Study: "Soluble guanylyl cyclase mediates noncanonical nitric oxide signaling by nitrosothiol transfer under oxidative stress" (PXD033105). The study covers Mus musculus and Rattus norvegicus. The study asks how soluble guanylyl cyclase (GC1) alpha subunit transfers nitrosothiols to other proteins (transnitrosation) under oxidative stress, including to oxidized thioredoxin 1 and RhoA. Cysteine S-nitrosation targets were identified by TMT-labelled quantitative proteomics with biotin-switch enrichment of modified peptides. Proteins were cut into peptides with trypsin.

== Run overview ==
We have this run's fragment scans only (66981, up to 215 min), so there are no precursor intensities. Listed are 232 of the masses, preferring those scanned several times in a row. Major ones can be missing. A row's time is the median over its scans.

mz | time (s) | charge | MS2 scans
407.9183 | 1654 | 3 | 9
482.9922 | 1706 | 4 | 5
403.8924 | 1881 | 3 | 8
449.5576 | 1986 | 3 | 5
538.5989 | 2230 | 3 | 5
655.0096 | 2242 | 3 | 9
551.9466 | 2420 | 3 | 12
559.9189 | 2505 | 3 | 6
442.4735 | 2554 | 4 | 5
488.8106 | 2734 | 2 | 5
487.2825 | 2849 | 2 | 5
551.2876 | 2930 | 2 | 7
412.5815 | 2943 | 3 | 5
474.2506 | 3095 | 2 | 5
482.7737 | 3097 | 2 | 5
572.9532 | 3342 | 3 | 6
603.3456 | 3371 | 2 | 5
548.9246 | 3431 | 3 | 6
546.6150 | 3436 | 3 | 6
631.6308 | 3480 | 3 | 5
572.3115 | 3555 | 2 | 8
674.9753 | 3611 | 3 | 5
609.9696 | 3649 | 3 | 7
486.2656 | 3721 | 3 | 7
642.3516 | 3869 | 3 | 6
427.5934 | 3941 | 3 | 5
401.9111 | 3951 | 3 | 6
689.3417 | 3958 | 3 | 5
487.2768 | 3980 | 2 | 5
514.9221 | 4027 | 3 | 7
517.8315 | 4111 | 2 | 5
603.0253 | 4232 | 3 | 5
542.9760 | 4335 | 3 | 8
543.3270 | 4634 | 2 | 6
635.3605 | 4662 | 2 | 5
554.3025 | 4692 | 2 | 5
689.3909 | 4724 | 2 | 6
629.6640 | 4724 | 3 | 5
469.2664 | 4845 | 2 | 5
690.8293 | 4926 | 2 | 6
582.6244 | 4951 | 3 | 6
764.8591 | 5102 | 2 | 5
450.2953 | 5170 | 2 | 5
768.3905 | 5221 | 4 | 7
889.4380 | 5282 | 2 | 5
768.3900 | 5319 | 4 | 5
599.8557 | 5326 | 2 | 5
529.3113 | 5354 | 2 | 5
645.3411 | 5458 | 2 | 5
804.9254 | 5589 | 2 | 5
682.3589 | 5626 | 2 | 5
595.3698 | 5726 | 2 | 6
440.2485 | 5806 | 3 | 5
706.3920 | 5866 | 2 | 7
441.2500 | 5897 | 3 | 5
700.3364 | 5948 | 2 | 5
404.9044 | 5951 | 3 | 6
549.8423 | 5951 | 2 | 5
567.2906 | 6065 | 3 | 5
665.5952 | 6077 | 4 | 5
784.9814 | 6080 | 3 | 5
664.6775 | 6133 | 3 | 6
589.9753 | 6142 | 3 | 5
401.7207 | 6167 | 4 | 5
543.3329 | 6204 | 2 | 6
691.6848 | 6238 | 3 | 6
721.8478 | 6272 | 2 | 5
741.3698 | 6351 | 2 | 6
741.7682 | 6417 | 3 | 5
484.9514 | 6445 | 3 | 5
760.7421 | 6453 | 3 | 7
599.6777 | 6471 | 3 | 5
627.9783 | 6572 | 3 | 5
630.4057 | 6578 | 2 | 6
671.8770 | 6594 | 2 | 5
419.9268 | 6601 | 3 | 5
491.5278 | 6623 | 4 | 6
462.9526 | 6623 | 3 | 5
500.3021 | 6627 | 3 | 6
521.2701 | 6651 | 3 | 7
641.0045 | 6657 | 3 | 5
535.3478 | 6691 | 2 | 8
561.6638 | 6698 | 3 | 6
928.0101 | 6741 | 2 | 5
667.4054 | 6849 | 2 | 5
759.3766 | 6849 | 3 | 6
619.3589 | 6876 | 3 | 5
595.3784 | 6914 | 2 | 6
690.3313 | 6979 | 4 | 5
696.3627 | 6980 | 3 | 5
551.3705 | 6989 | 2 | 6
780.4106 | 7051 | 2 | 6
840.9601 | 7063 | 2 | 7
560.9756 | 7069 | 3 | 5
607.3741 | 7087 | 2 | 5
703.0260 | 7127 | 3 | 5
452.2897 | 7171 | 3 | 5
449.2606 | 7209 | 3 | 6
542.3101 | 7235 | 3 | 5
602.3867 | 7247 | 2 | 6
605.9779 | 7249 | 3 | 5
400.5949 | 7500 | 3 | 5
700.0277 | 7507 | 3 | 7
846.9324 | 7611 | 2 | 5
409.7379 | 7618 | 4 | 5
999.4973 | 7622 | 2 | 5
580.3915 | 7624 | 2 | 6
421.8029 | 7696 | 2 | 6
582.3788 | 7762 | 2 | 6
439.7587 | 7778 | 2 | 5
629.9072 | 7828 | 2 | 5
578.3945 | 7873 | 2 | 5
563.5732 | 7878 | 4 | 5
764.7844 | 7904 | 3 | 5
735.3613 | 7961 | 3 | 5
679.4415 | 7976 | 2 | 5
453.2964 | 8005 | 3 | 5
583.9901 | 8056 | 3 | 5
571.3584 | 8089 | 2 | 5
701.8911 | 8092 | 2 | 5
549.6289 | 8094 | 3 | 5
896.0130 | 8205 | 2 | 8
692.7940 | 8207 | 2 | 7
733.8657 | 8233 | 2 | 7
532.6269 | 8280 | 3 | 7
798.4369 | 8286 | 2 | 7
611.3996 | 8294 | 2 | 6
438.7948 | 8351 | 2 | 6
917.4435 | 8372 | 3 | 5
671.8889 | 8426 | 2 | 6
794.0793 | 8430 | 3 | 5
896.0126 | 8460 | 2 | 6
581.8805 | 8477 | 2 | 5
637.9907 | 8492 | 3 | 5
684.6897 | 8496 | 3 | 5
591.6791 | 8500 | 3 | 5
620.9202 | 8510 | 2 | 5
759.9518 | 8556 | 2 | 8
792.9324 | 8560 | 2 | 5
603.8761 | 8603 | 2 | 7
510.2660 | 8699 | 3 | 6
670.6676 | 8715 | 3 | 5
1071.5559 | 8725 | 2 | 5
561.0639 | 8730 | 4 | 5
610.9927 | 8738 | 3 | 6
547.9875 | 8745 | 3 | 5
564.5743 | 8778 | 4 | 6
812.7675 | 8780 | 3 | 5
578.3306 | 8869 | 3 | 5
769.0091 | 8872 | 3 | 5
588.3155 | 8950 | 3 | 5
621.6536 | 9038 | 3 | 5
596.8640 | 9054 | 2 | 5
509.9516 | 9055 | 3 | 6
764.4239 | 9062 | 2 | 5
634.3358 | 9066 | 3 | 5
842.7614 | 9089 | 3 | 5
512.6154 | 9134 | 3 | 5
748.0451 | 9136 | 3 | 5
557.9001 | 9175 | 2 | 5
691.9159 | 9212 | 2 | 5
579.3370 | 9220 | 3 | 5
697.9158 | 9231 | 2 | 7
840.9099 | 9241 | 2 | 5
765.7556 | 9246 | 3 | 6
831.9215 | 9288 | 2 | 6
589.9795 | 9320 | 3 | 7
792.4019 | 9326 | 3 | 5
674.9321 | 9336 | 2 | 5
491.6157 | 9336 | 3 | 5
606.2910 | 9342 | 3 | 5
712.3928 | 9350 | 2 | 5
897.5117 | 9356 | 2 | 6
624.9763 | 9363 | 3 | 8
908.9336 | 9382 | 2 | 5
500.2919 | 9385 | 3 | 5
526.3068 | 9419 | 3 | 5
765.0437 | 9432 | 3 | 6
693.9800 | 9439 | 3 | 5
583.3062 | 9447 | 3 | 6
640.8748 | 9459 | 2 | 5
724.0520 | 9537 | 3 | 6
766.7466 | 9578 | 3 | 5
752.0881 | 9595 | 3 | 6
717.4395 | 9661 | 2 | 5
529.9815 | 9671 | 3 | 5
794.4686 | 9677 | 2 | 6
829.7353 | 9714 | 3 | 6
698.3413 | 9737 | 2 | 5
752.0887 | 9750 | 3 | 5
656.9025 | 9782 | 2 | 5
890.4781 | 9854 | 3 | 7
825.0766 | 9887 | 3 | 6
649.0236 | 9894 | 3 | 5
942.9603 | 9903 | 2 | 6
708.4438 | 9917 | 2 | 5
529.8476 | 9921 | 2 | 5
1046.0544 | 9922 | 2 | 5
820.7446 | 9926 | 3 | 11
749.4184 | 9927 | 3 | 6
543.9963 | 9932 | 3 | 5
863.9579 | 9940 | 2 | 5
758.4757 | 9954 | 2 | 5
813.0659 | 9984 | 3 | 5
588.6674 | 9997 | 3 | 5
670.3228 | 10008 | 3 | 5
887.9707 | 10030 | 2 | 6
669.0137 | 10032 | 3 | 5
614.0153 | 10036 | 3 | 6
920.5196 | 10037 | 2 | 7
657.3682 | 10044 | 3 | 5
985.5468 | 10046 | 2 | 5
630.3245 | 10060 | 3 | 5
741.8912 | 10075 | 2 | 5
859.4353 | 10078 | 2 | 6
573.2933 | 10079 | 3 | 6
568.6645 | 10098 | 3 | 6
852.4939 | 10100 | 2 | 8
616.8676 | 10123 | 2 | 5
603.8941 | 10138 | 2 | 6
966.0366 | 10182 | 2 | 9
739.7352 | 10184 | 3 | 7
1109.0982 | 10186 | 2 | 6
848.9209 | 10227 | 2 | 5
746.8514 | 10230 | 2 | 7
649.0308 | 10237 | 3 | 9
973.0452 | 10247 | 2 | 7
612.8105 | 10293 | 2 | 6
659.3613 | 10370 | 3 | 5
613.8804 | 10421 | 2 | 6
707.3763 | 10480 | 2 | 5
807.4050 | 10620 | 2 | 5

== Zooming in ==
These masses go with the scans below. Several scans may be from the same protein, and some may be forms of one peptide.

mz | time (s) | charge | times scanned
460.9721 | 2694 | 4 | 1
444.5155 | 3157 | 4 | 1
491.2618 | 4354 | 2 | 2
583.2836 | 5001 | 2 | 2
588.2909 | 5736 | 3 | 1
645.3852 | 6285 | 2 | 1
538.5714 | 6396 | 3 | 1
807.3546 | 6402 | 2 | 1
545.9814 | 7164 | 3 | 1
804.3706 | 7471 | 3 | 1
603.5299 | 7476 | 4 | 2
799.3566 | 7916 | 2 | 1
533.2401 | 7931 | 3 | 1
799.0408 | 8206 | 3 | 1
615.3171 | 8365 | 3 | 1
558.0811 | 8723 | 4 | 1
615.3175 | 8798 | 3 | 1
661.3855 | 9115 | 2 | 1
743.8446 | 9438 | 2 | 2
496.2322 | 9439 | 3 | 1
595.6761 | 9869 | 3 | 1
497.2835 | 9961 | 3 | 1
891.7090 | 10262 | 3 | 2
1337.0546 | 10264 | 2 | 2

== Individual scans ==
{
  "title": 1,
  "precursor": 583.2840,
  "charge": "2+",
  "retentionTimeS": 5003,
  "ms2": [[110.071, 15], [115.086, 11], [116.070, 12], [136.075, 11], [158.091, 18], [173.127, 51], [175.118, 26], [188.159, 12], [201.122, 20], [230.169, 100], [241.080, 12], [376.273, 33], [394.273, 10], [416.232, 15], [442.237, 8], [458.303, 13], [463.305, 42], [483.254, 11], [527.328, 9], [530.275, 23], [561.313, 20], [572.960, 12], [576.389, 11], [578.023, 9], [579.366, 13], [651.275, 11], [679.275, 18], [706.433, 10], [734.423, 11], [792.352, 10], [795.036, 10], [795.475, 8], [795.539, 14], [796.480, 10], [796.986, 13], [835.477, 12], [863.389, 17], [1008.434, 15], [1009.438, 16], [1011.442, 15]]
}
Annotation: 230.17 whole tag; 175.12 y1; 530.28 b3; 158.09 y1-NH3; 679.28 b4; 863.39 b6; 416.23 b2; 651.28 a4; 792.35 b5
Peptide: (+229.16)-GENC(+45.99)IAAGR
Certainty: confident

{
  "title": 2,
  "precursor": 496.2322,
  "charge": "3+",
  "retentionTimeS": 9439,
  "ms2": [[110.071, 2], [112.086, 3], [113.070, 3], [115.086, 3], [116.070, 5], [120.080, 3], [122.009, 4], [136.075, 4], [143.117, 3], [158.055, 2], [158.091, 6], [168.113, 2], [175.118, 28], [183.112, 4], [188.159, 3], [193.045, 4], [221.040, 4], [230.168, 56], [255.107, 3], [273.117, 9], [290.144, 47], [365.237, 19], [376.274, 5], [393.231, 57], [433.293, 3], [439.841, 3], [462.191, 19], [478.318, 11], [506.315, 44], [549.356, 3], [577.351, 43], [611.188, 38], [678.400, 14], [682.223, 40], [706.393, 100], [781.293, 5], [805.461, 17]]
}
Annotation: 706.39 b4; 393.23 b1; 230.17 whole tag; 290.14 y2; 506.32 b2; 577.35 b3; 682.22 y6; 611.19 y5; 175.12 y1; 365.24 a1; 462.19 y4; 805.46 b5; 678.40 a4; 478.32 a2; 273.12 y2-NH3; 158.09 y1-NH3; 781.29 y7; 136.08 imm. Y; 193.05 int AC(+45.99)-CO; 221.04 int AC(+45.99); 112.09 imm. R-NH3; 549.36 a3
Peptide: (+229.16)-YLAEVAC(+45.99)GDDR
Certainty: confident

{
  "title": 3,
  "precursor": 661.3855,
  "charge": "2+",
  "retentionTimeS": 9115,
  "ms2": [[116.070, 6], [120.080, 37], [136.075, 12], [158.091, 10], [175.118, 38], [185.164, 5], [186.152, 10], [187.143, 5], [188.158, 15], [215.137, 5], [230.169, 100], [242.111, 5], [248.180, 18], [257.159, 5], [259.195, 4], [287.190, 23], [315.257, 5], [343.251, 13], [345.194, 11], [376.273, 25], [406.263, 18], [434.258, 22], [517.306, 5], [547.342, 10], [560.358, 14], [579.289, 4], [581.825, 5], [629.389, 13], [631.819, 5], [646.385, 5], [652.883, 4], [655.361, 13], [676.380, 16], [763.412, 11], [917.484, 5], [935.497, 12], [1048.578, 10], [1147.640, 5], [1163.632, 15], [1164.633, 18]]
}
Annotation: 230.17 whole tag; 175.12 y1; 120.08 imm. F; 287.19 b1; 434.26 b2; 406.26 a2; 676.38 b4; 935.50 b7; 763.41 b5; 1048.58 b8; 547.34 b3; 158.09 y1-NH3; 917.48 b7-H2O; 215.14 int TL; 1147.64 b9; 257.16 y2-NH3; 646.39 y6; 187.14 int TL-CO; 259.20 a1
Peptide: (+229.16)-GFLESATLVR
Certainty: confident

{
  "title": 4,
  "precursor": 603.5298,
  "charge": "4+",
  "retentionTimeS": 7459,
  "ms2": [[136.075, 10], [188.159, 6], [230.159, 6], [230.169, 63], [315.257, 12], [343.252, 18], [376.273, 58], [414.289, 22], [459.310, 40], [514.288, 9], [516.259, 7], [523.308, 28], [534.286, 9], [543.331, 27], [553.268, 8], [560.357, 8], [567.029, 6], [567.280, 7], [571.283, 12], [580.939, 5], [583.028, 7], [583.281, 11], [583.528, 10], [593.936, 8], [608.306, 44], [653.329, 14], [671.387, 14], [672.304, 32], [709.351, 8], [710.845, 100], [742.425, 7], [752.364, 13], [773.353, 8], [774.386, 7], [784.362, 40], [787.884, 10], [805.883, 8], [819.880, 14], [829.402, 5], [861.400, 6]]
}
Annotation: 710.85 b10 2+; 230.17 whole tag; 376.27 y1; 608.31 y3-CH4SO; 459.31 y2-CH4SO; 784.36 b11 2+; 672.30 y3; 523.31 y2; 543.33 b3; 414.29 b2; 343.25 b1; 819.88 b12 2+; 653.33 b9 2+; 671.39 b4; 315.26 a1; 136.08 imm. Y; 514.29 b7 2+; 709.35 y4-CH4SO; 773.35 y4; 742.43 b5; 861.40 b13-H2O 2+
Peptide: (+229.16)-LAEQAERYDDM(+15.99)ATC(+45.99)M(+15.99)K(+229.16)
Certainty: confident

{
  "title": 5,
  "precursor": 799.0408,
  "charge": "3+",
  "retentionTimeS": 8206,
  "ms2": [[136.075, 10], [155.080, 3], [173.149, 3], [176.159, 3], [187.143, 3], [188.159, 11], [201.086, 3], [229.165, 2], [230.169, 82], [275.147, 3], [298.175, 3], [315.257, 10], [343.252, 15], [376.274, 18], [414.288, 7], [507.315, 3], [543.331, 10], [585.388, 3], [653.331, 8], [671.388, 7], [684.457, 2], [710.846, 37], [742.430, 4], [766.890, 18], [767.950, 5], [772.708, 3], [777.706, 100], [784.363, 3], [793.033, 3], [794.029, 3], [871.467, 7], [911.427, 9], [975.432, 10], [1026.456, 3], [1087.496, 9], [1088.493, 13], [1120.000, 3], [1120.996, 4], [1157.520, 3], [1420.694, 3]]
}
Compared with scan 4, this peptide measures about 15.99 Da lighter. Shared peaks include scan 4's b2, b3, b4, b5, b9 2+, b10 2+, b11 2+ and y1. Shifted by that mass: that scan's y2 to 507.32.
Annotation: 777.71 precursor-CH4SO 3+; 230.17 whole tag; 710.85 b10 2+; 376.27 y1; 343.25 b1; 315.26 a1; 975.43 y6; 136.08 imm. Y; 543.33 b3; 911.43 y6-CH4SO; 653.33 b9 2+; 671.39 b4; 871.47 b6; 414.29 b2; 742.43 b5; 784.36 b11 2+; 507.32 y2; 1420.69 b10; 793.03 precursor-H2O 3+; 1026.46 y7-CH4SO
Peptide: (+229.16)-LAEQAERYDDM(+15.99)ATC(+45.99)MK(+229.16)
Certainty: confident

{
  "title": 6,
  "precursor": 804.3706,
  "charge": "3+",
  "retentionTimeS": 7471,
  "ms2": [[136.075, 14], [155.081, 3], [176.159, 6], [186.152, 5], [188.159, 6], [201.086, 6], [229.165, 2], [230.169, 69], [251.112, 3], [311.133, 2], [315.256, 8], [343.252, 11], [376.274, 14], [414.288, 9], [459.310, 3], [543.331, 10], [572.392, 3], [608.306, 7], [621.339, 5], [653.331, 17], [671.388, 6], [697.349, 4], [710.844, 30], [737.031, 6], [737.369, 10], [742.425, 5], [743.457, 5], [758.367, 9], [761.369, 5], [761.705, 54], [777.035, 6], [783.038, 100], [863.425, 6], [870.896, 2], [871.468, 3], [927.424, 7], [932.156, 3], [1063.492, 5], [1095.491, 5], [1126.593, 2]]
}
The same neutral mass as scan 4, in a different charge state and at about the same time. Shared peaks include that scan's b1, b2, b3, b4, b5, b9 2+, b10 2+ and y1.
Annotation: 783.04 precursor-CH4SO 3+; 230.17 whole tag; 710.84 b10 2+; 653.33 b9 2+; 376.27 y1; 136.08 imm. Y; 343.25 b1; 543.33 b3; 414.29 b2; 315.26 a1; 927.42 y6-CH4SO; 608.31 y3-CH4SO; 671.39 b4; 742.43 b5; 871.47 b6; 459.31 y2-CH4SO
Peptide: (+229.16)-LAEQAERYDDM(+15.99)ATC(+45.99)M(+15.99)K(+229.16)
Certainty: confident

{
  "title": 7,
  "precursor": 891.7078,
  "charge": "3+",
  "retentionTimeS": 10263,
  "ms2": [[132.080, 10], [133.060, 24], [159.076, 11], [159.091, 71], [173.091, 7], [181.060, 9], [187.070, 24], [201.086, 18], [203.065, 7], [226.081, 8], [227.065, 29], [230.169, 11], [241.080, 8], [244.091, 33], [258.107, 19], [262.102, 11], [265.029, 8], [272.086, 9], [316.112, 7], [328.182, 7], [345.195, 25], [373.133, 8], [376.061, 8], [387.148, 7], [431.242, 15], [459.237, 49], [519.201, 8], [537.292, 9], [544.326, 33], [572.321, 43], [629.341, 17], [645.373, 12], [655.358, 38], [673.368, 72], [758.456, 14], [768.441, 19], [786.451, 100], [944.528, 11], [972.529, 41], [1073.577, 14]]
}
Annotation: 786.45 b5; 673.37 b4; 159.09 imm. W; 459.24 b2; 572.32 b3; 972.53 b6; 655.36 b4-H2O; 544.33 a3; 244.09 y2-H2O; 345.20 b1; 133.06 y1; 187.07 int GE; 258.11 int AGE; 768.44 b5-H2O; 201.09 int AE; 431.24 a2; 1073.58 b7; 758.46 a5; 645.37 a4; 944.53 a6; 230.17 whole tag; 159.08 int SA; 262.10 y2; 265.03 int C(+45.99)D; 373.13 y4-NH3; 519.20 y5; 316.11 y3-NH3; 173.09 int AE-CO; 203.07 int SD; 387.15 int AGEE
Peptide: (+229.16)-DNLTLWTSDSAGEEC(+45.99)DAAEGAEN
Certainty: probable

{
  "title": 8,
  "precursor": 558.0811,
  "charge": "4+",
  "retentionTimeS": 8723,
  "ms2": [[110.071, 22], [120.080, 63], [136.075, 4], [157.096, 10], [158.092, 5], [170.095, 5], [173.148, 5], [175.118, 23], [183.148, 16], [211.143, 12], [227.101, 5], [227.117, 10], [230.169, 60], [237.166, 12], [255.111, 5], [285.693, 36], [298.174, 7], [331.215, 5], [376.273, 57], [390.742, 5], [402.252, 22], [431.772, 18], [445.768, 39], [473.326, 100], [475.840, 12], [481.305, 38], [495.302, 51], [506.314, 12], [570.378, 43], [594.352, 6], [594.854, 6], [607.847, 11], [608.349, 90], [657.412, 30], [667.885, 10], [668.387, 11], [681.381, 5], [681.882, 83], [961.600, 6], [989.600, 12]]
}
Annotation: 473.33 y2; 608.35 b7 2+; 681.88 b8 2+; 120.08 imm. F; 230.17 whole tag; 376.27 y1; 495.30 b5 2+; 570.38 y3; 445.77 b4 2+; 285.69 y3 2+; 657.41 y4; 402.25 b3 2+; 183.15 int PL-CO; 989.60 b5; 211.14 int PL; 237.17 y2 2+; 298.17 int PLS; 961.60 a5; 227.10 int PE
Peptide: (+229.16)-SK(+229.16)ESVPEFPLSPPK(+229.16)
Certainty: confident

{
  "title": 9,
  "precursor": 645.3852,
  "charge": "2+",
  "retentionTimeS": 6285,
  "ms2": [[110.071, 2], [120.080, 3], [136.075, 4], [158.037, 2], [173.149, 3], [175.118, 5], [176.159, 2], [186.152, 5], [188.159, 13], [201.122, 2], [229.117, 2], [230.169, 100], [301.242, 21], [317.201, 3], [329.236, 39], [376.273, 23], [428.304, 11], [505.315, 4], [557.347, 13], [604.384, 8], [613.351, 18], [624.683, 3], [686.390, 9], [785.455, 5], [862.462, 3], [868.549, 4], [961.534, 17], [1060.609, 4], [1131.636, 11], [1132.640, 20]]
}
Annotation: 230.17 whole tag; 329.24 b1; 376.27 y1; 301.24 a1; 961.53 y6; 557.35 b3; 428.30 b2; 686.39 b4; 604.38 y3; 785.46 b5; 505.32 y2; 862.46 y5; 229.12 int VE; 201.12 int VE-CO
Peptide: (+229.16)-VVEEVEK(+229.16)
Certainty: confident

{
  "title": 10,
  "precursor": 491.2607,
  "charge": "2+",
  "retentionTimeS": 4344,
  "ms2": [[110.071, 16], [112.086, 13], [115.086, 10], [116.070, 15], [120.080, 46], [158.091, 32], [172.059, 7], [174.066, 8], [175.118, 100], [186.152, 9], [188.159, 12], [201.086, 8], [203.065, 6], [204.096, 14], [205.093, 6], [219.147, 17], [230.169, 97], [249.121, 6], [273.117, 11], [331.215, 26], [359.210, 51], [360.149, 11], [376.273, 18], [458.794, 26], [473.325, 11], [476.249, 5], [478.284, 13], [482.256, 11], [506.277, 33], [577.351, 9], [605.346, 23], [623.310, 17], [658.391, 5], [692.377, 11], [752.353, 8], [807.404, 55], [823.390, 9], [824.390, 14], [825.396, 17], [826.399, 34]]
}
Annotation: no ion series assigned
Peptide: none found

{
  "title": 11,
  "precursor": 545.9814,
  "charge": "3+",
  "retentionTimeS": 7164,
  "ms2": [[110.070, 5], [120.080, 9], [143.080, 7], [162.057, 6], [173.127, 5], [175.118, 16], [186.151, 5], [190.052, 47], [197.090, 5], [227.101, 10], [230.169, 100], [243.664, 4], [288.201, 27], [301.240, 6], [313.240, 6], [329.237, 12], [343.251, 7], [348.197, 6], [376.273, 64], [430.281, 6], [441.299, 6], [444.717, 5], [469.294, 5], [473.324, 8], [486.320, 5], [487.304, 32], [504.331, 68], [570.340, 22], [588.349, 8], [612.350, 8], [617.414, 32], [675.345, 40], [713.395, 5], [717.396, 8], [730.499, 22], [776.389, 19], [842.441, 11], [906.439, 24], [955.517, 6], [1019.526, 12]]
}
Annotation: 230.17 whole tag; 504.33 y2; 376.27 y1; 190.05 b1; 487.30 y2-NH3; 617.41 y3; 906.44 b5; 730.50 y4; 570.34 int EK(+229.16)T-H2O; 1019.53 b6; 842.44 b5-CH4SO; 717.40 int EK(+229.16)TE; 612.35 b3-CH4SO; 588.35 int EK(+229.16)T; 162.06 a1; 444.72 b5-H2O 2+; 713.40 b4-CH4SO; 486.32 y2-H2O
Peptide: (+42.01)-M(+15.99)EK(+229.16)TELIQK(+229.16)
Certainty: confident

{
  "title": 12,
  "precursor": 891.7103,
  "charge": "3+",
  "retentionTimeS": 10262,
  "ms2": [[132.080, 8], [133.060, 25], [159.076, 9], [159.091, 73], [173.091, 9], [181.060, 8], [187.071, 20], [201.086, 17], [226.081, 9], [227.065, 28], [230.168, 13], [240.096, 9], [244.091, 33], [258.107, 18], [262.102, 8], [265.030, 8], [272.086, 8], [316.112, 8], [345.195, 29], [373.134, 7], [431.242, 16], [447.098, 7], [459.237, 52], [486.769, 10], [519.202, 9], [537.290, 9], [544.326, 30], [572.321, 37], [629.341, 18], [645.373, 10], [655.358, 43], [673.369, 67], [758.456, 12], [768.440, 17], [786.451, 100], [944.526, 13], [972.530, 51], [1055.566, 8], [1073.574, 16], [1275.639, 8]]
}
Same precursor as scan 7 and at about the same time. The peaks in common include that scan's b3, b4, b5, b6, b7, y1, y2 and y5.
Annotation: 786.45 b5; 159.09 imm. W; 673.37 b4; 459.24 b2; 972.53 b6; 655.36 b4-H2O; 572.32 b3; 244.09 y2-H2O; 544.33 a3; 345.20 b1; 133.06 y1; 187.07 int GE; 258.11 int AGE; 768.44 b5-H2O; 201.09 int AE; 431.24 a2; 1073.57 b7; 230.17 whole tag; 758.46 a5; 645.37 a4; 240.10 int AGE-H2O; 519.20 y5; 159.08 int SA; 173.09 int AE-CO; 265.03 int C(+45.99)D; 262.10 y2; 1055.57 b7-H2O; 316.11 y3-NH3; 1275.64 b9; 373.13 y4-NH3
Peptide: (+229.16)-DNLTLWTSDSAGEEC(+45.99)DAAEGAEN
Certainty: probable

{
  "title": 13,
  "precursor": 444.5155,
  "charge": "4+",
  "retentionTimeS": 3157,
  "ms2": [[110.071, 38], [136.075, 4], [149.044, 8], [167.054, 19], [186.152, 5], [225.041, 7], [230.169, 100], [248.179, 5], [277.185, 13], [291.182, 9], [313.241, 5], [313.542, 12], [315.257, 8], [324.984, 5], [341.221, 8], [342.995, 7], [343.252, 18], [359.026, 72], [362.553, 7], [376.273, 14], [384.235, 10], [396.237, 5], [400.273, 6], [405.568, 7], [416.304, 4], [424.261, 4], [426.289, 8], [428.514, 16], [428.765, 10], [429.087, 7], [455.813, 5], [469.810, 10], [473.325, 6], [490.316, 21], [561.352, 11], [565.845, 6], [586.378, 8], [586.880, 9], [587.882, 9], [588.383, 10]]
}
Annotation: 230.17 whole tag; 110.07 imm. H; 490.32 y2; 343.25 b1; 428.51 precursor-CH4SO 4+; 376.27 y1; 313.54 b4 3+; 561.35 y3; 469.81 b4 2+; 428.77 precursor-CH4SO 4+ M+1; 291.18 b3 2+; 426.29 b2-H2O; 315.26 a1; 405.57 b6 3+; 362.55 b5 3+; 416.30 a2
Peptide: (+229.16)-LTHK(+229.16)M(+15.99)EANK(+229.16)
Certainty: confident

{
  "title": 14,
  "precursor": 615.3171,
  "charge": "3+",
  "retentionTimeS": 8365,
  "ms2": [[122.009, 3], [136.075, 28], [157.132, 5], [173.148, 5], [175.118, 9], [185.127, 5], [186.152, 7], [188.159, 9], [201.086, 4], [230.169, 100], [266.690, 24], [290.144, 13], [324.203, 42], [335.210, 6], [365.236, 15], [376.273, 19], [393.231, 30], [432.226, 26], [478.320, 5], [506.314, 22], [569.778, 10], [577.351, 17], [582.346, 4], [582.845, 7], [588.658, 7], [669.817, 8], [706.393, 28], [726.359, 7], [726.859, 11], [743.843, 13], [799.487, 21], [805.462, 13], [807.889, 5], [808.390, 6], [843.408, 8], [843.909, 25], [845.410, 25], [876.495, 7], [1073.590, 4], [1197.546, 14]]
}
Against scan 2, the neutral mass is about 357.25 Da heavier. The peaks in common include scan 2's b1, b2, b3, b4 and b5.
Annotation: 230.17 whole tag; 324.20 y3 2+; 393.23 b1; 706.39 b4; 136.08 imm. Y; 266.69 y2 2+; 506.31 b2; 376.27 y1; 577.35 b3; 365.24 a1; 1197.55 b9; 805.46 b5; 726.86 y11 2+ M+1; 569.78 y8 2+; 669.82 y10 2+; 726.36 y11 2+; 876.50 b6; 478.32 a2; 157.13 int LA-CO; 185.13 int LA; 201.09 int AE
Peptide: (+229.16)-YLAEVAC(+45.99)GDDRK(+229.16)
Certainty: confident

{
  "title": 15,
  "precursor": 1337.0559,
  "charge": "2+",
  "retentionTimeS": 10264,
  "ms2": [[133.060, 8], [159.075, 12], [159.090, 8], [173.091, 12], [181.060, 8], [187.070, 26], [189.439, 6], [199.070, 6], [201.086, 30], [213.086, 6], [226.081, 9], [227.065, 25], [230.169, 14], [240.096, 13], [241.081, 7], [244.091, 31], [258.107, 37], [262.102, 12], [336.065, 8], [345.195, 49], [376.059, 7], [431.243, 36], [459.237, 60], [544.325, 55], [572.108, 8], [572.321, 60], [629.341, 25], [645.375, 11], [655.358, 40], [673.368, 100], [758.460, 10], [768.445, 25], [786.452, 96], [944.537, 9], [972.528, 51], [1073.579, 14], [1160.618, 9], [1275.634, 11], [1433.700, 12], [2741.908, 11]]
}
The same neutral mass as scan 7, at another charge and at about the same time. The peaks in common include that scan's b2, b3, b4, b5, b6, b7, y1 and y2.
Annotation: 673.37 b4; 786.45 b5; 459.24 b2; 572.32 b3; 544.33 a3; 972.53 b6; 345.20 b1; 655.36 b4-H2O; 258.11 int AGE; 431.24 a2; 244.09 y2-H2O; 201.09 int AE; 187.07 int GE; 768.45 b5-H2O; 230.17 whole tag; 1073.58 b7; 240.10 int AGE-H2O; 173.09 int AE-CO; 159.08 int SA; 262.10 y2; 1433.70 b11; 645.38 a4; 1275.63 b9; 758.46 a5; 1160.62 b8; 944.54 a6; 159.09 imm. W; 336.07 int C(+45.99)DA; 133.06 y1
Peptide: (+229.16)-DNLTLWTSDSAGEEC(+45.99)DAAEGAEN
Certainty: confident

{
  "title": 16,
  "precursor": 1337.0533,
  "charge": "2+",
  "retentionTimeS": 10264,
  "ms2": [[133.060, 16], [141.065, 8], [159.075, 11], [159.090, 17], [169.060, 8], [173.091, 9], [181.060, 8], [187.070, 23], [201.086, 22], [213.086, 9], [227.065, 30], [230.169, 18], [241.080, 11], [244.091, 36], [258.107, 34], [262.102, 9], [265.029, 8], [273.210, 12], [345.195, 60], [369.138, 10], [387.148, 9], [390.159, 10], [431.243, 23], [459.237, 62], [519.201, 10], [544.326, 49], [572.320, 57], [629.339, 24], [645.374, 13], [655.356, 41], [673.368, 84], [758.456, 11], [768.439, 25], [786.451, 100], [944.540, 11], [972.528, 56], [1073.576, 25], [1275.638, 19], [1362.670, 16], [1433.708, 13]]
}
Same precursor as scan 15 and at about the same time. The peaks in common include that scan's b4, b5, b6, b7, b9, b11, y1 and y2.
Annotation: 786.45 b5; 673.37 b4; 459.24 b2; 345.20 b1; 572.32 b3; 972.53 b6; 544.33 a3; 655.36 b4-H2O; 244.09 y2-H2O; 258.11 int AGE; 1073.58 b7; 768.44 b5-H2O; 187.07 int GE; 431.24 a2; 201.09 int AE; 1275.64 b9; 230.17 whole tag; 159.09 imm. W; 133.06 y1; 1362.67 b10; 1433.71 b11; 645.37 a4; 944.54 a6; 159.08 int SA; 758.46 a5; 390.16 y4; 519.20 y5; 387.15 int AGEE; 173.09 int AE-CO; 262.10 y2; 265.03 int C(+45.99)D; 141.07 int SA-H2O; 169.06 int GE-H2O
Peptide: (+229.16)-DNLTLWTSDSAGEEC(+45.99)DAAEGAEN
Certainty: confident

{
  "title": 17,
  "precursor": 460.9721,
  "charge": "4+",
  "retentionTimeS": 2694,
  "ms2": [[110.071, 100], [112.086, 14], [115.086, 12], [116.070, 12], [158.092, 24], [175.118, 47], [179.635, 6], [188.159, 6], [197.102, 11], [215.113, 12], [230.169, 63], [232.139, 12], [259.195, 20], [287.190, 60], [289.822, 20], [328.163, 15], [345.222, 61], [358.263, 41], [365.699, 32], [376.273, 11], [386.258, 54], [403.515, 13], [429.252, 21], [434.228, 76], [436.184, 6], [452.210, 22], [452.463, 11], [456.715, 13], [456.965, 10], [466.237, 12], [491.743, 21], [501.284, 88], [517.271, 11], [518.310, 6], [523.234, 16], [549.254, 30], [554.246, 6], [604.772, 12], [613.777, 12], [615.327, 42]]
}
Annotation: 110.07 imm. H; 501.28 b3; 434.23 y8 2+; 230.17 whole tag; 345.22 y3; 287.19 b1; 386.26 b2; 175.12 y1; 615.33 b4; 358.26 a2; 365.70 y7 2+; 549.25 y10 2+; 158.09 y1-NH3; 491.74 y9 2+; 259.20 a1; 289.82 y8 3+; 328.16 y9 3+; 112.09 imm. R-NH3; 456.72 precursor-NH3 4+; 232.14 y2; 215.11 y2-NH3; 613.78 y11 2+; 604.77 y11-H2O 2+; 517.27 y5; 456.97 precursor-NH3 4+ M+1
Peptide: (+229.16)-GVDNEDDHGRGDLGR
Certainty: confident

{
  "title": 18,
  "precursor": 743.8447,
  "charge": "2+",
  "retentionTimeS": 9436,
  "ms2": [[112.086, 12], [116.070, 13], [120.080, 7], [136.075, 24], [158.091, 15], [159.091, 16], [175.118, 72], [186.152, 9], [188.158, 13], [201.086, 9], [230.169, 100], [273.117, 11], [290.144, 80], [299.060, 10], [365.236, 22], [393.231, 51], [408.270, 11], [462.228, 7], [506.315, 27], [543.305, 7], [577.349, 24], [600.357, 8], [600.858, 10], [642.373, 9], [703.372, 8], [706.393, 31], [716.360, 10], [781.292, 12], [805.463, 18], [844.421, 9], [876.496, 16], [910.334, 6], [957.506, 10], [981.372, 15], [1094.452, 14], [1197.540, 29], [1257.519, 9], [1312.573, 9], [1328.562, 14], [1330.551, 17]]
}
The same neutral mass as scan 2, at another charge and at about the same time. The peaks in common include that scan's b1, b2, b3, b4, b5, y1, y2 and y7.
Annotation: 230.17 whole tag; 290.14 y2; 175.12 y1; 393.23 b1; 706.39 b4; 1197.54 b9; 506.32 b2; 577.35 b3; 136.08 imm. Y; 365.24 a1; 805.46 b5; 876.50 b6; 981.37 y9; 158.09 y1-NH3; 1094.45 y10; 112.09 imm. R-NH3; 781.29 y7; 273.12 y2-NH3; 1312.57 b10; 201.09 int AE; 910.33 y8
Peptide: (+229.16)-YLAEVAC(+45.99)GDDR
Certainty: confident

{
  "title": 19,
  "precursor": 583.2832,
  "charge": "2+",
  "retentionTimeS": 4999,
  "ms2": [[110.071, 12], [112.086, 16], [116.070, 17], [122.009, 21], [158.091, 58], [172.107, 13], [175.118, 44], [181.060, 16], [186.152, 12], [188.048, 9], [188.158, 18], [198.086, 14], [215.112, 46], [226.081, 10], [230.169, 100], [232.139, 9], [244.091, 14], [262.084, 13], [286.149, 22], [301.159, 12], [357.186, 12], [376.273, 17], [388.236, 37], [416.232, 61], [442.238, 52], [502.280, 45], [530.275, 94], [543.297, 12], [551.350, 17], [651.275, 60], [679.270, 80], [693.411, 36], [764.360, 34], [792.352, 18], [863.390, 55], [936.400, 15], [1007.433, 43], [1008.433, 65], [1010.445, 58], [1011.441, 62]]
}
Same precursor as scan 1 and at about the same time. The peaks in common include scan 1's b2, b3, b4, b5, b6 and y1.
Annotation: 230.17 whole tag; 530.28 b3; 679.27 b4; 416.23 b2; 651.28 a4; 158.09 y1-NH3; 863.39 b6; 215.11 y2-NH3; 502.28 a3; 175.12 y1; 388.24 a2; 764.36 a5; 286.15 y3-NH3; 792.35 b5; 112.09 imm. R-NH3; 244.09 int EN; 357.19 y4-NH3; 226.08 int EN-H2O; 232.14 y2
Peptide: (+229.16)-GENC(+45.99)IAAGR
Certainty: confident

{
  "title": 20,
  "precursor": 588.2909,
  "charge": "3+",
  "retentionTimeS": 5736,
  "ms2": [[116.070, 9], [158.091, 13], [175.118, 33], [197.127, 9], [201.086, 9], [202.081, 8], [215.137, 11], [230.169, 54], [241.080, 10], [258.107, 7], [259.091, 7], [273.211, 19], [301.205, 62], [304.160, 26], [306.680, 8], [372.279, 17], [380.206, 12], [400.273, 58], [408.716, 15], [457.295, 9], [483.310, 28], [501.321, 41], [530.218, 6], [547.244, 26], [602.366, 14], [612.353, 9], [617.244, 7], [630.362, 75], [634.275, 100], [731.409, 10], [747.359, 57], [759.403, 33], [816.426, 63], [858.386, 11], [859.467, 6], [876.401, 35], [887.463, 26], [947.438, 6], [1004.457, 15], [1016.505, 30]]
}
Annotation: 634.28 y5; 630.36 b4; 816.43 b6; 301.21 b1; 400.27 b2; 747.36 y6; 230.17 whole tag; 501.32 b3; 876.40 y7; 175.12 y1; 759.40 b5; 1016.51 b8; 483.31 b3-H2O; 304.16 y2; 887.46 b7; 547.24 y4; 273.21 a1; 372.28 a2; 1004.46 y9; 602.37 a4; 158.09 y1-NH3; 858.39 y7-H2O; 241.08 int EQ(+0.98)-H2O; 731.41 a5; 201.09 int AE; 612.35 b4-H2O; 202.08 int SN; 617.24 y5-NH3; 258.11 int Q(+0.98)GA; 259.09 int EQ(+0.98); 859.47 a7; 947.44 y8; 530.22 y4-NH3
Peptide: (+229.16)-AVTEQ(+0.98)GAELSNEER
Certainty: confident

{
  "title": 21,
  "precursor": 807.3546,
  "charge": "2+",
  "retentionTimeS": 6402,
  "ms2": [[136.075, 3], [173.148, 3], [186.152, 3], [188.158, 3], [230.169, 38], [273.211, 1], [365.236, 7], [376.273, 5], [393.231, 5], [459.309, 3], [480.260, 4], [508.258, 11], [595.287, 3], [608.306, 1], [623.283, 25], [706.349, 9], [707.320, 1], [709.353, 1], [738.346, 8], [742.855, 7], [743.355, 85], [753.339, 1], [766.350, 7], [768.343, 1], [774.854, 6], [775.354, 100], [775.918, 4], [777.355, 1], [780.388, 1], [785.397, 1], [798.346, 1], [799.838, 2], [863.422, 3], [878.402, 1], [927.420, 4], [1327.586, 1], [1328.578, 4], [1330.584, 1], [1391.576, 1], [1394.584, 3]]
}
Annotation: 775.35 precursor-CH4SO 2+; 230.17 whole tag; 623.28 b3; 508.26 b2; 365.24 a1; 376.27 y1; 393.23 b1; 480.26 a2; 595.29 a3; 136.08 imm. Y; 608.31 y3-CH4SO; 709.35 y4-CH4SO; 798.35 precursor-H2O 2+
Peptide: (+229.16)-YDDM(+15.99)ATC(+45.99)M(+15.99)K(+229.16)
Certainty: confident

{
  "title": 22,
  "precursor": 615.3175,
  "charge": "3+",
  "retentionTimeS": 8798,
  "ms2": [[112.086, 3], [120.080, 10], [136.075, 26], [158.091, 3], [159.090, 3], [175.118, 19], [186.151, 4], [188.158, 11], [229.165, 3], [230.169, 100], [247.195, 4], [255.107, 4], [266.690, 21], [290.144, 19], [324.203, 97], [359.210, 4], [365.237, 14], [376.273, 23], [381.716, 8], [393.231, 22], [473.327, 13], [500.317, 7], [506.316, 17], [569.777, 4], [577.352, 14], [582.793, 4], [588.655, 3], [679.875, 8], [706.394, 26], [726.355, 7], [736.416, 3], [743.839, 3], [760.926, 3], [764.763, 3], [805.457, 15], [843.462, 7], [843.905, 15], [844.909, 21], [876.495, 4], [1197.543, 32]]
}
Same precursor as scan 14, but 7 min later. Shared peaks include scan 14's b5, b6, b9, y1, y2 2+, y3 2+, y8 2+ and y11 2+.
Annotation: 230.17 whole tag; 324.20 y3 2+; 1197.54 b9; 136.08 imm. Y; 706.39 b4; 376.27 y1; 393.23 b1; 266.69 y2 2+; 506.32 b2; 805.46 b5; 577.35 b3; 365.24 a1; 381.72 y4 2+; 726.36 y11 2+; 569.78 y8 2+; 876.50 b6; 112.09 imm. R-NH3
Peptide: (+229.16)-YLAEVAC(+45.99)GDDRK(+229.16)
Certainty: confident

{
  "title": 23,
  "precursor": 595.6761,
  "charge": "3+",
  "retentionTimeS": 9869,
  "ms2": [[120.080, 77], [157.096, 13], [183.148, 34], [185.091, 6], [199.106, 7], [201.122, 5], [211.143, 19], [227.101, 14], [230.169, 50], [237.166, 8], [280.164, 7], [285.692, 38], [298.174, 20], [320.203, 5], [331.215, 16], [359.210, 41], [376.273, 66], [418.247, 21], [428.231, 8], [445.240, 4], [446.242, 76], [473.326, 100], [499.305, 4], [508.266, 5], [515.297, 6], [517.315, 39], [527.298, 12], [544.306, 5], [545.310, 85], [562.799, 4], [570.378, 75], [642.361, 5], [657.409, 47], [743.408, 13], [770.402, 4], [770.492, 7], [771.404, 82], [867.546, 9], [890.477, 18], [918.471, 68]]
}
Relative to scan 8, this peptide measures about 444.29 Da lighter. Recurring here: scan 8's y1, y2, y2 2+, y3, y3 2+ and y4. Shifted by that mass: scan 8's b5 to 545.31 (b3 here).
Annotation: 473.33 y2; 545.31 b3; 771.40 b5; 120.08 imm. F; 446.24 b2; 570.38 y3; 918.47 b6; 376.27 y1; 230.17 whole tag; 657.41 y4; 359.21 b1; 517.32 a3; 285.69 y3 2+; 183.15 int PL-CO; 418.25 a2; 298.17 int PLS; 211.14 int PL; 890.48 a6; 331.22 a1; 227.10 int PE; 743.41 a5; 157.10 int SP-CO; 527.30 b3-H2O; 867.55 y6; 237.17 y2 2+; 428.23 b2-H2O; 199.11 int PE-CO; 770.49 y5; 280.16 int PLS-H2O; 185.09 int SP; 320.20 y4-H2O 2+; 642.36 b4; 201.12 int LS; 445.24 int FPLS
Peptide: (+229.16)-ESVPEFPLSPPK(+229.16)
Certainty: confident

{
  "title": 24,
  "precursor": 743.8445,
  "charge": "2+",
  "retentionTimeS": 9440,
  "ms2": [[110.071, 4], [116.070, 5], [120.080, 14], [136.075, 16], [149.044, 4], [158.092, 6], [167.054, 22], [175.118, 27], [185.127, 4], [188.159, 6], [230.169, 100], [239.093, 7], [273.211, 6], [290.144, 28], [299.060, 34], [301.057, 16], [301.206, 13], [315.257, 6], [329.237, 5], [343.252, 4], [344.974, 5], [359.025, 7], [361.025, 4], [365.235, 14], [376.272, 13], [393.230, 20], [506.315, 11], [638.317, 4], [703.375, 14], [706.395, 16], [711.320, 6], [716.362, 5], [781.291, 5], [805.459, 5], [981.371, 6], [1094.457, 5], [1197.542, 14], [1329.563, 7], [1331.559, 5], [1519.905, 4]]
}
Same neutral mass as scan 2, at another charge and at about the same time. The peaks in common include that scan's b1, b2, b4, b5, y1, y2 and y7.
Annotation: 230.17 whole tag; 290.14 y2; 175.12 y1; 393.23 b1; 706.40 b4; 136.08 imm. Y; 365.24 a1; 1197.54 b9; 506.32 b2; 981.37 y9; 158.09 y1-NH3; 805.46 b5; 1094.46 y10; 781.29 y7
Peptide: (+229.16)-YLAEVAC(+45.99)GDDR
Certainty: confident

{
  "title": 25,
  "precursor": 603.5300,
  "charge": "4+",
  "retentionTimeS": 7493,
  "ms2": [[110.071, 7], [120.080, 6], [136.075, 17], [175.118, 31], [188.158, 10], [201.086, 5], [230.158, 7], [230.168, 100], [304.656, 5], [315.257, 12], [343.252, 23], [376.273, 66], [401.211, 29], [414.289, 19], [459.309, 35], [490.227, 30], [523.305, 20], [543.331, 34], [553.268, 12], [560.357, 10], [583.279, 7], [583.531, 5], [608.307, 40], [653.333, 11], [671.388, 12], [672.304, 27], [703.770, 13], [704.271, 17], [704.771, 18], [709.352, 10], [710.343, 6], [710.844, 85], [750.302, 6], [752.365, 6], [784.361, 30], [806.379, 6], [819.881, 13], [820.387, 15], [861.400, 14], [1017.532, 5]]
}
Same precursor as scan 4. Shared peaks include scan 4's b4, b9 2+, b10 2+, b11 2+, b12 2+, y1, y2 and y3.
Annotation: 230.17 whole tag; 710.84 b10 2+; 376.27 y1; 608.31 y3-CH4SO; 459.31 y2-CH4SO; 543.33 b3; 784.36 b11 2+; 672.30 y3; 343.25 b1; 523.31 y2; 414.29 b2; 136.08 imm. Y; 820.39 b12 2+ M+1; 861.40 b13-H2O 2+; 819.88 b12 2+; 315.26 a1; 671.39 b4; 653.33 b9 2+; 709.35 y4-CH4SO; 201.09 int AE
Peptide: (+229.16)-LAEQAERYDDM(+15.99)ATC(+45.99)M(+15.99)K(+229.16)
Certainty: confident

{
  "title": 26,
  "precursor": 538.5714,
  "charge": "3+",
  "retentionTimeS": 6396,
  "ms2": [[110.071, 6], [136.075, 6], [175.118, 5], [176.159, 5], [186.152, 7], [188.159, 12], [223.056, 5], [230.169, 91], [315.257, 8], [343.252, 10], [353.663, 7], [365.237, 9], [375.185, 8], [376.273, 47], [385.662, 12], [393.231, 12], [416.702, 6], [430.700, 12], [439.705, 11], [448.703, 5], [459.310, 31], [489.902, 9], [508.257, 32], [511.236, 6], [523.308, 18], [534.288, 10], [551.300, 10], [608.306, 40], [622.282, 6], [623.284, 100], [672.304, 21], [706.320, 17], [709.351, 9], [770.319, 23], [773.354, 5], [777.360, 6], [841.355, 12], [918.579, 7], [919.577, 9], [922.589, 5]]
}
Same neutral mass as scan 21, at another charge and at about the same time. Shared peaks include scan 21's b1, b2, b3 and y1.
Annotation: 623.28 b3; 230.17 whole tag; 376.27 y1; 608.31 y3-CH4SO; 508.26 b2; 459.31 y2-CH4SO; 770.32 b4; 672.30 y3; 523.31 y2; 706.32 b4-CH4SO; 393.23 b1; 841.36 b5; 365.24 a1; 709.35 y4-CH4SO; 136.08 imm. Y; 777.36 b5-CH4SO; 773.35 y4
Peptide: (+229.16)-YDDM(+15.99)ATC(+45.99)M(+15.99)K(+229.16)
Certainty: confident

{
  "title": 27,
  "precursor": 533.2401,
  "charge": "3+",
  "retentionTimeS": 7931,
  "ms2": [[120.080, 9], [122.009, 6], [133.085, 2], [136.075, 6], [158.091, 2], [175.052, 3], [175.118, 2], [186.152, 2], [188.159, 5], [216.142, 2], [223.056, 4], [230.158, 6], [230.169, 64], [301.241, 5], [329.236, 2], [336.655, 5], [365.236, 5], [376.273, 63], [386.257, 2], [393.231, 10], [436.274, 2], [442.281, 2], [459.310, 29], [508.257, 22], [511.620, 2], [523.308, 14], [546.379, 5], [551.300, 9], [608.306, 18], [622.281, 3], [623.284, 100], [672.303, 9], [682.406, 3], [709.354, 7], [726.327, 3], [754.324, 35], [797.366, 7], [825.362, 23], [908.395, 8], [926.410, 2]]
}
Relative to scan 26, this peptide measures about 15.99 Da lighter. Recurring here: scan 26's b1, b2, b3, y1, y2 and y3. Shifted by that mass: scan 26's b4 to 754.32, b5 to 825.36.
Annotation: 623.28 b3; 230.17 whole tag; 376.27 y1; 754.32 b4; 459.31 y2-CH4SO; 825.36 b5; 508.26 b2; 608.31 y3-CH4SO; 523.31 y2; 393.23 b1; 672.30 y3; 908.40 b6-H2O; 797.37 a5; 709.35 y4-CH4SO; 136.08 imm. Y; 336.66 y3 2+; 365.24 a1; 726.33 a4; 926.41 b6
Peptide: (+229.16)-YDDMATC(+45.99)M(+15.99)K(+229.16)
Certainty: confident

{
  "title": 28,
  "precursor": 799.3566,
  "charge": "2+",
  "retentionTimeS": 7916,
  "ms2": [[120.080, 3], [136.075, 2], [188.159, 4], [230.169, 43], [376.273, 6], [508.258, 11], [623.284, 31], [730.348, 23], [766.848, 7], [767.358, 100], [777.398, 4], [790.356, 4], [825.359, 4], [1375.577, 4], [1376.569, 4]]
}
The same neutral mass as scan 27, in a different charge state and at about the same time. Recurring here: that scan's b2, b3, b5 and y1.
Annotation: 767.36 precursor-CH4SO 2+; 230.17 whole tag; 623.28 b3; 508.26 b2; 376.27 y1; 825.36 b5; 790.36 precursor-H2O 2+; 136.08 imm. Y
Peptide: (+229.16)-YDDMATC(+45.99)M(+15.99)K(+229.16)
Certainty: probable
Could also be: (+229.16)-YDDM(+15.99)ATC(+45.99)MK(+229.16), unlikely
The doubt is over which residue is modified.

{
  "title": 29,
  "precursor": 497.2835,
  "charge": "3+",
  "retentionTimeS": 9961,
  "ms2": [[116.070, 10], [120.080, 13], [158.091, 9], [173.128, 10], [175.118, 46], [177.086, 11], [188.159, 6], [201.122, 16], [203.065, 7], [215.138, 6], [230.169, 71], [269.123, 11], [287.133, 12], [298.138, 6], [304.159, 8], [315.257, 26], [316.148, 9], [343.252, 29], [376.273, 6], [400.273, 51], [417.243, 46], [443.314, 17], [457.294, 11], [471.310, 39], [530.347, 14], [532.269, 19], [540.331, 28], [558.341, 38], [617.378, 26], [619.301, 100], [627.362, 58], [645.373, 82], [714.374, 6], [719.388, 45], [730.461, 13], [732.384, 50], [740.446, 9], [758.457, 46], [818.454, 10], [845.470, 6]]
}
Annotation: 619.30 y5; 645.37 b5; 230.17 whole tag; 627.36 b5-H2O; 400.27 b2; 732.38 y6; 417.24 y3; 758.46 b6; 175.12 y1; 471.31 b3; 558.34 b4; 343.25 b1; 540.33 b4-H2O; 315.26 a1; 617.38 a5; 532.27 y4; 443.31 a3; 201.12 int SL; 530.35 a4; 730.46 a6; 287.13 y2-NH3; 173.13 int SL-CO; 740.45 b6-H2O; 158.09 y1-NH3; 316.15 int LSD; 304.16 y2; 203.07 int SD; 298.14 int LSD-H2O; 845.47 y7; 714.37 y6-H2O
Peptide: (+229.16)-IGASSLLSDIER
Certainty: confident

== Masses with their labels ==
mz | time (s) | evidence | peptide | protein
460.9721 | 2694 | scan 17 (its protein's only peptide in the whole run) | (+229.16)-GVDNEDDHGRGDLGR | Tgfb3 (rests on one peptide)
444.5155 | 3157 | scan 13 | (+229.16)-LTHK(+229.16)M(+15.99)EANK(+229.16) | Stmn1
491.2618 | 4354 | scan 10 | unlabelled | -
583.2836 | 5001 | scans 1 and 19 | (+229.16)-GENC(+45.99)IAAGR | Aldh1l1 (or a close relative)
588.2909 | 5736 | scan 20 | (+229.16)-AVTEQ(+0.98)GAELSNEER | Ywhaq
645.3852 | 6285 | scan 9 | (+229.16)-VVEEVEK(+229.16) | Aldh1l1 (or a close relative)
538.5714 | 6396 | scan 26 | (+229.16)-YDDM(+15.99)ATC(+45.99)M(+15.99)K(+229.16) | Ywhaq
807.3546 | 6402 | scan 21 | (+229.16)-YDDM(+15.99)ATC(+45.99)M(+15.99)K(+229.16) | Ywhaq
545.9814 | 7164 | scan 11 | (+42.01)-M(+15.99)EK(+229.16)TELIQK(+229.16) | Ywhaq
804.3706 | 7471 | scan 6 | (+229.16)-LAEQAERYDDM(+15.99)ATC(+45.99)M(+15.99)K(+229.16) | Ywhaq
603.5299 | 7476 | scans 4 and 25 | (+229.16)-LAEQAERYDDM(+15.99)ATC(+45.99)M(+15.99)K(+229.16) | Ywhaq
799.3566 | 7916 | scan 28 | (+229.16)-YDDMATC(+45.99)M(+15.99)K(+229.16) (site uncertain) | Ywhaq
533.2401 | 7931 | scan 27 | (+229.16)-YDDMATC(+45.99)M(+15.99)K(+229.16) | Ywhaq
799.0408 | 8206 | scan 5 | (+229.16)-LAEQAERYDDM(+15.99)ATC(+45.99)MK(+229.16) | Ywhaq
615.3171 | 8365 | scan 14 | (+229.16)-YLAEVAC(+45.99)GDDRK(+229.16) | Ywhaq
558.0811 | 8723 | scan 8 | (+229.16)-SK(+229.16)ESVPEFPLSPPK(+229.16) | Stmn1
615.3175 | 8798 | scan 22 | (+229.16)-YLAEVAC(+45.99)GDDRK(+229.16) | Ywhaq
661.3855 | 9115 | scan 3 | (+229.16)-GFLESATLVR | Znf672
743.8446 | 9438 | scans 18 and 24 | (+229.16)-YLAEVAC(+45.99)GDDR | Ywhaq
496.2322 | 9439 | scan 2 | (+229.16)-YLAEVAC(+45.99)GDDR | Ywhaq
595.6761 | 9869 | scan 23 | (+229.16)-ESVPEFPLSPPK(+229.16) | Stmn1
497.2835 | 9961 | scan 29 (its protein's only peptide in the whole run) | (+229.16)-IGASSLLSDIER | Dera (rests on one peptide)
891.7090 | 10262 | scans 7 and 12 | (+229.16)-DNLTLWTSDSAGEEC(+45.99)DAAEGAEN | Ywhaq
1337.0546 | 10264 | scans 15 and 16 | (+229.16)-DNLTLWTSDSAGEEC(+45.99)DAAEGAEN | Ywhaq

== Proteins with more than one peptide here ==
- Scans 1, 9 and 19: 2 peptides of Cytosolic 10-formyltetrahydrofolate dehydrogenase (Aldh1l1, P28037, Rattus norvegicus). These scans cover residues 704-712 and 727-733 of its 902 residues. Each could also come from a close relative.
- Scans 2, 4, 5, 6, 7, 11, 12, 14, 15, 16, 18, 20, 21, 22, 24, 25, 26, 27 and 28: 7 peptides of 14-3-3 protein theta (Ywhaq, P68255, Rattus norvegicus). These scans cover residues 1-9, 12-41, 128-139 and 223-245 of its 245 residues.
- Scans 8, 13 and 23: 3 peptides of Stathmin (Stmn1, P13668, Rattus norvegicus). These scans cover residues 28-41 and 101-109 of its 149 residues.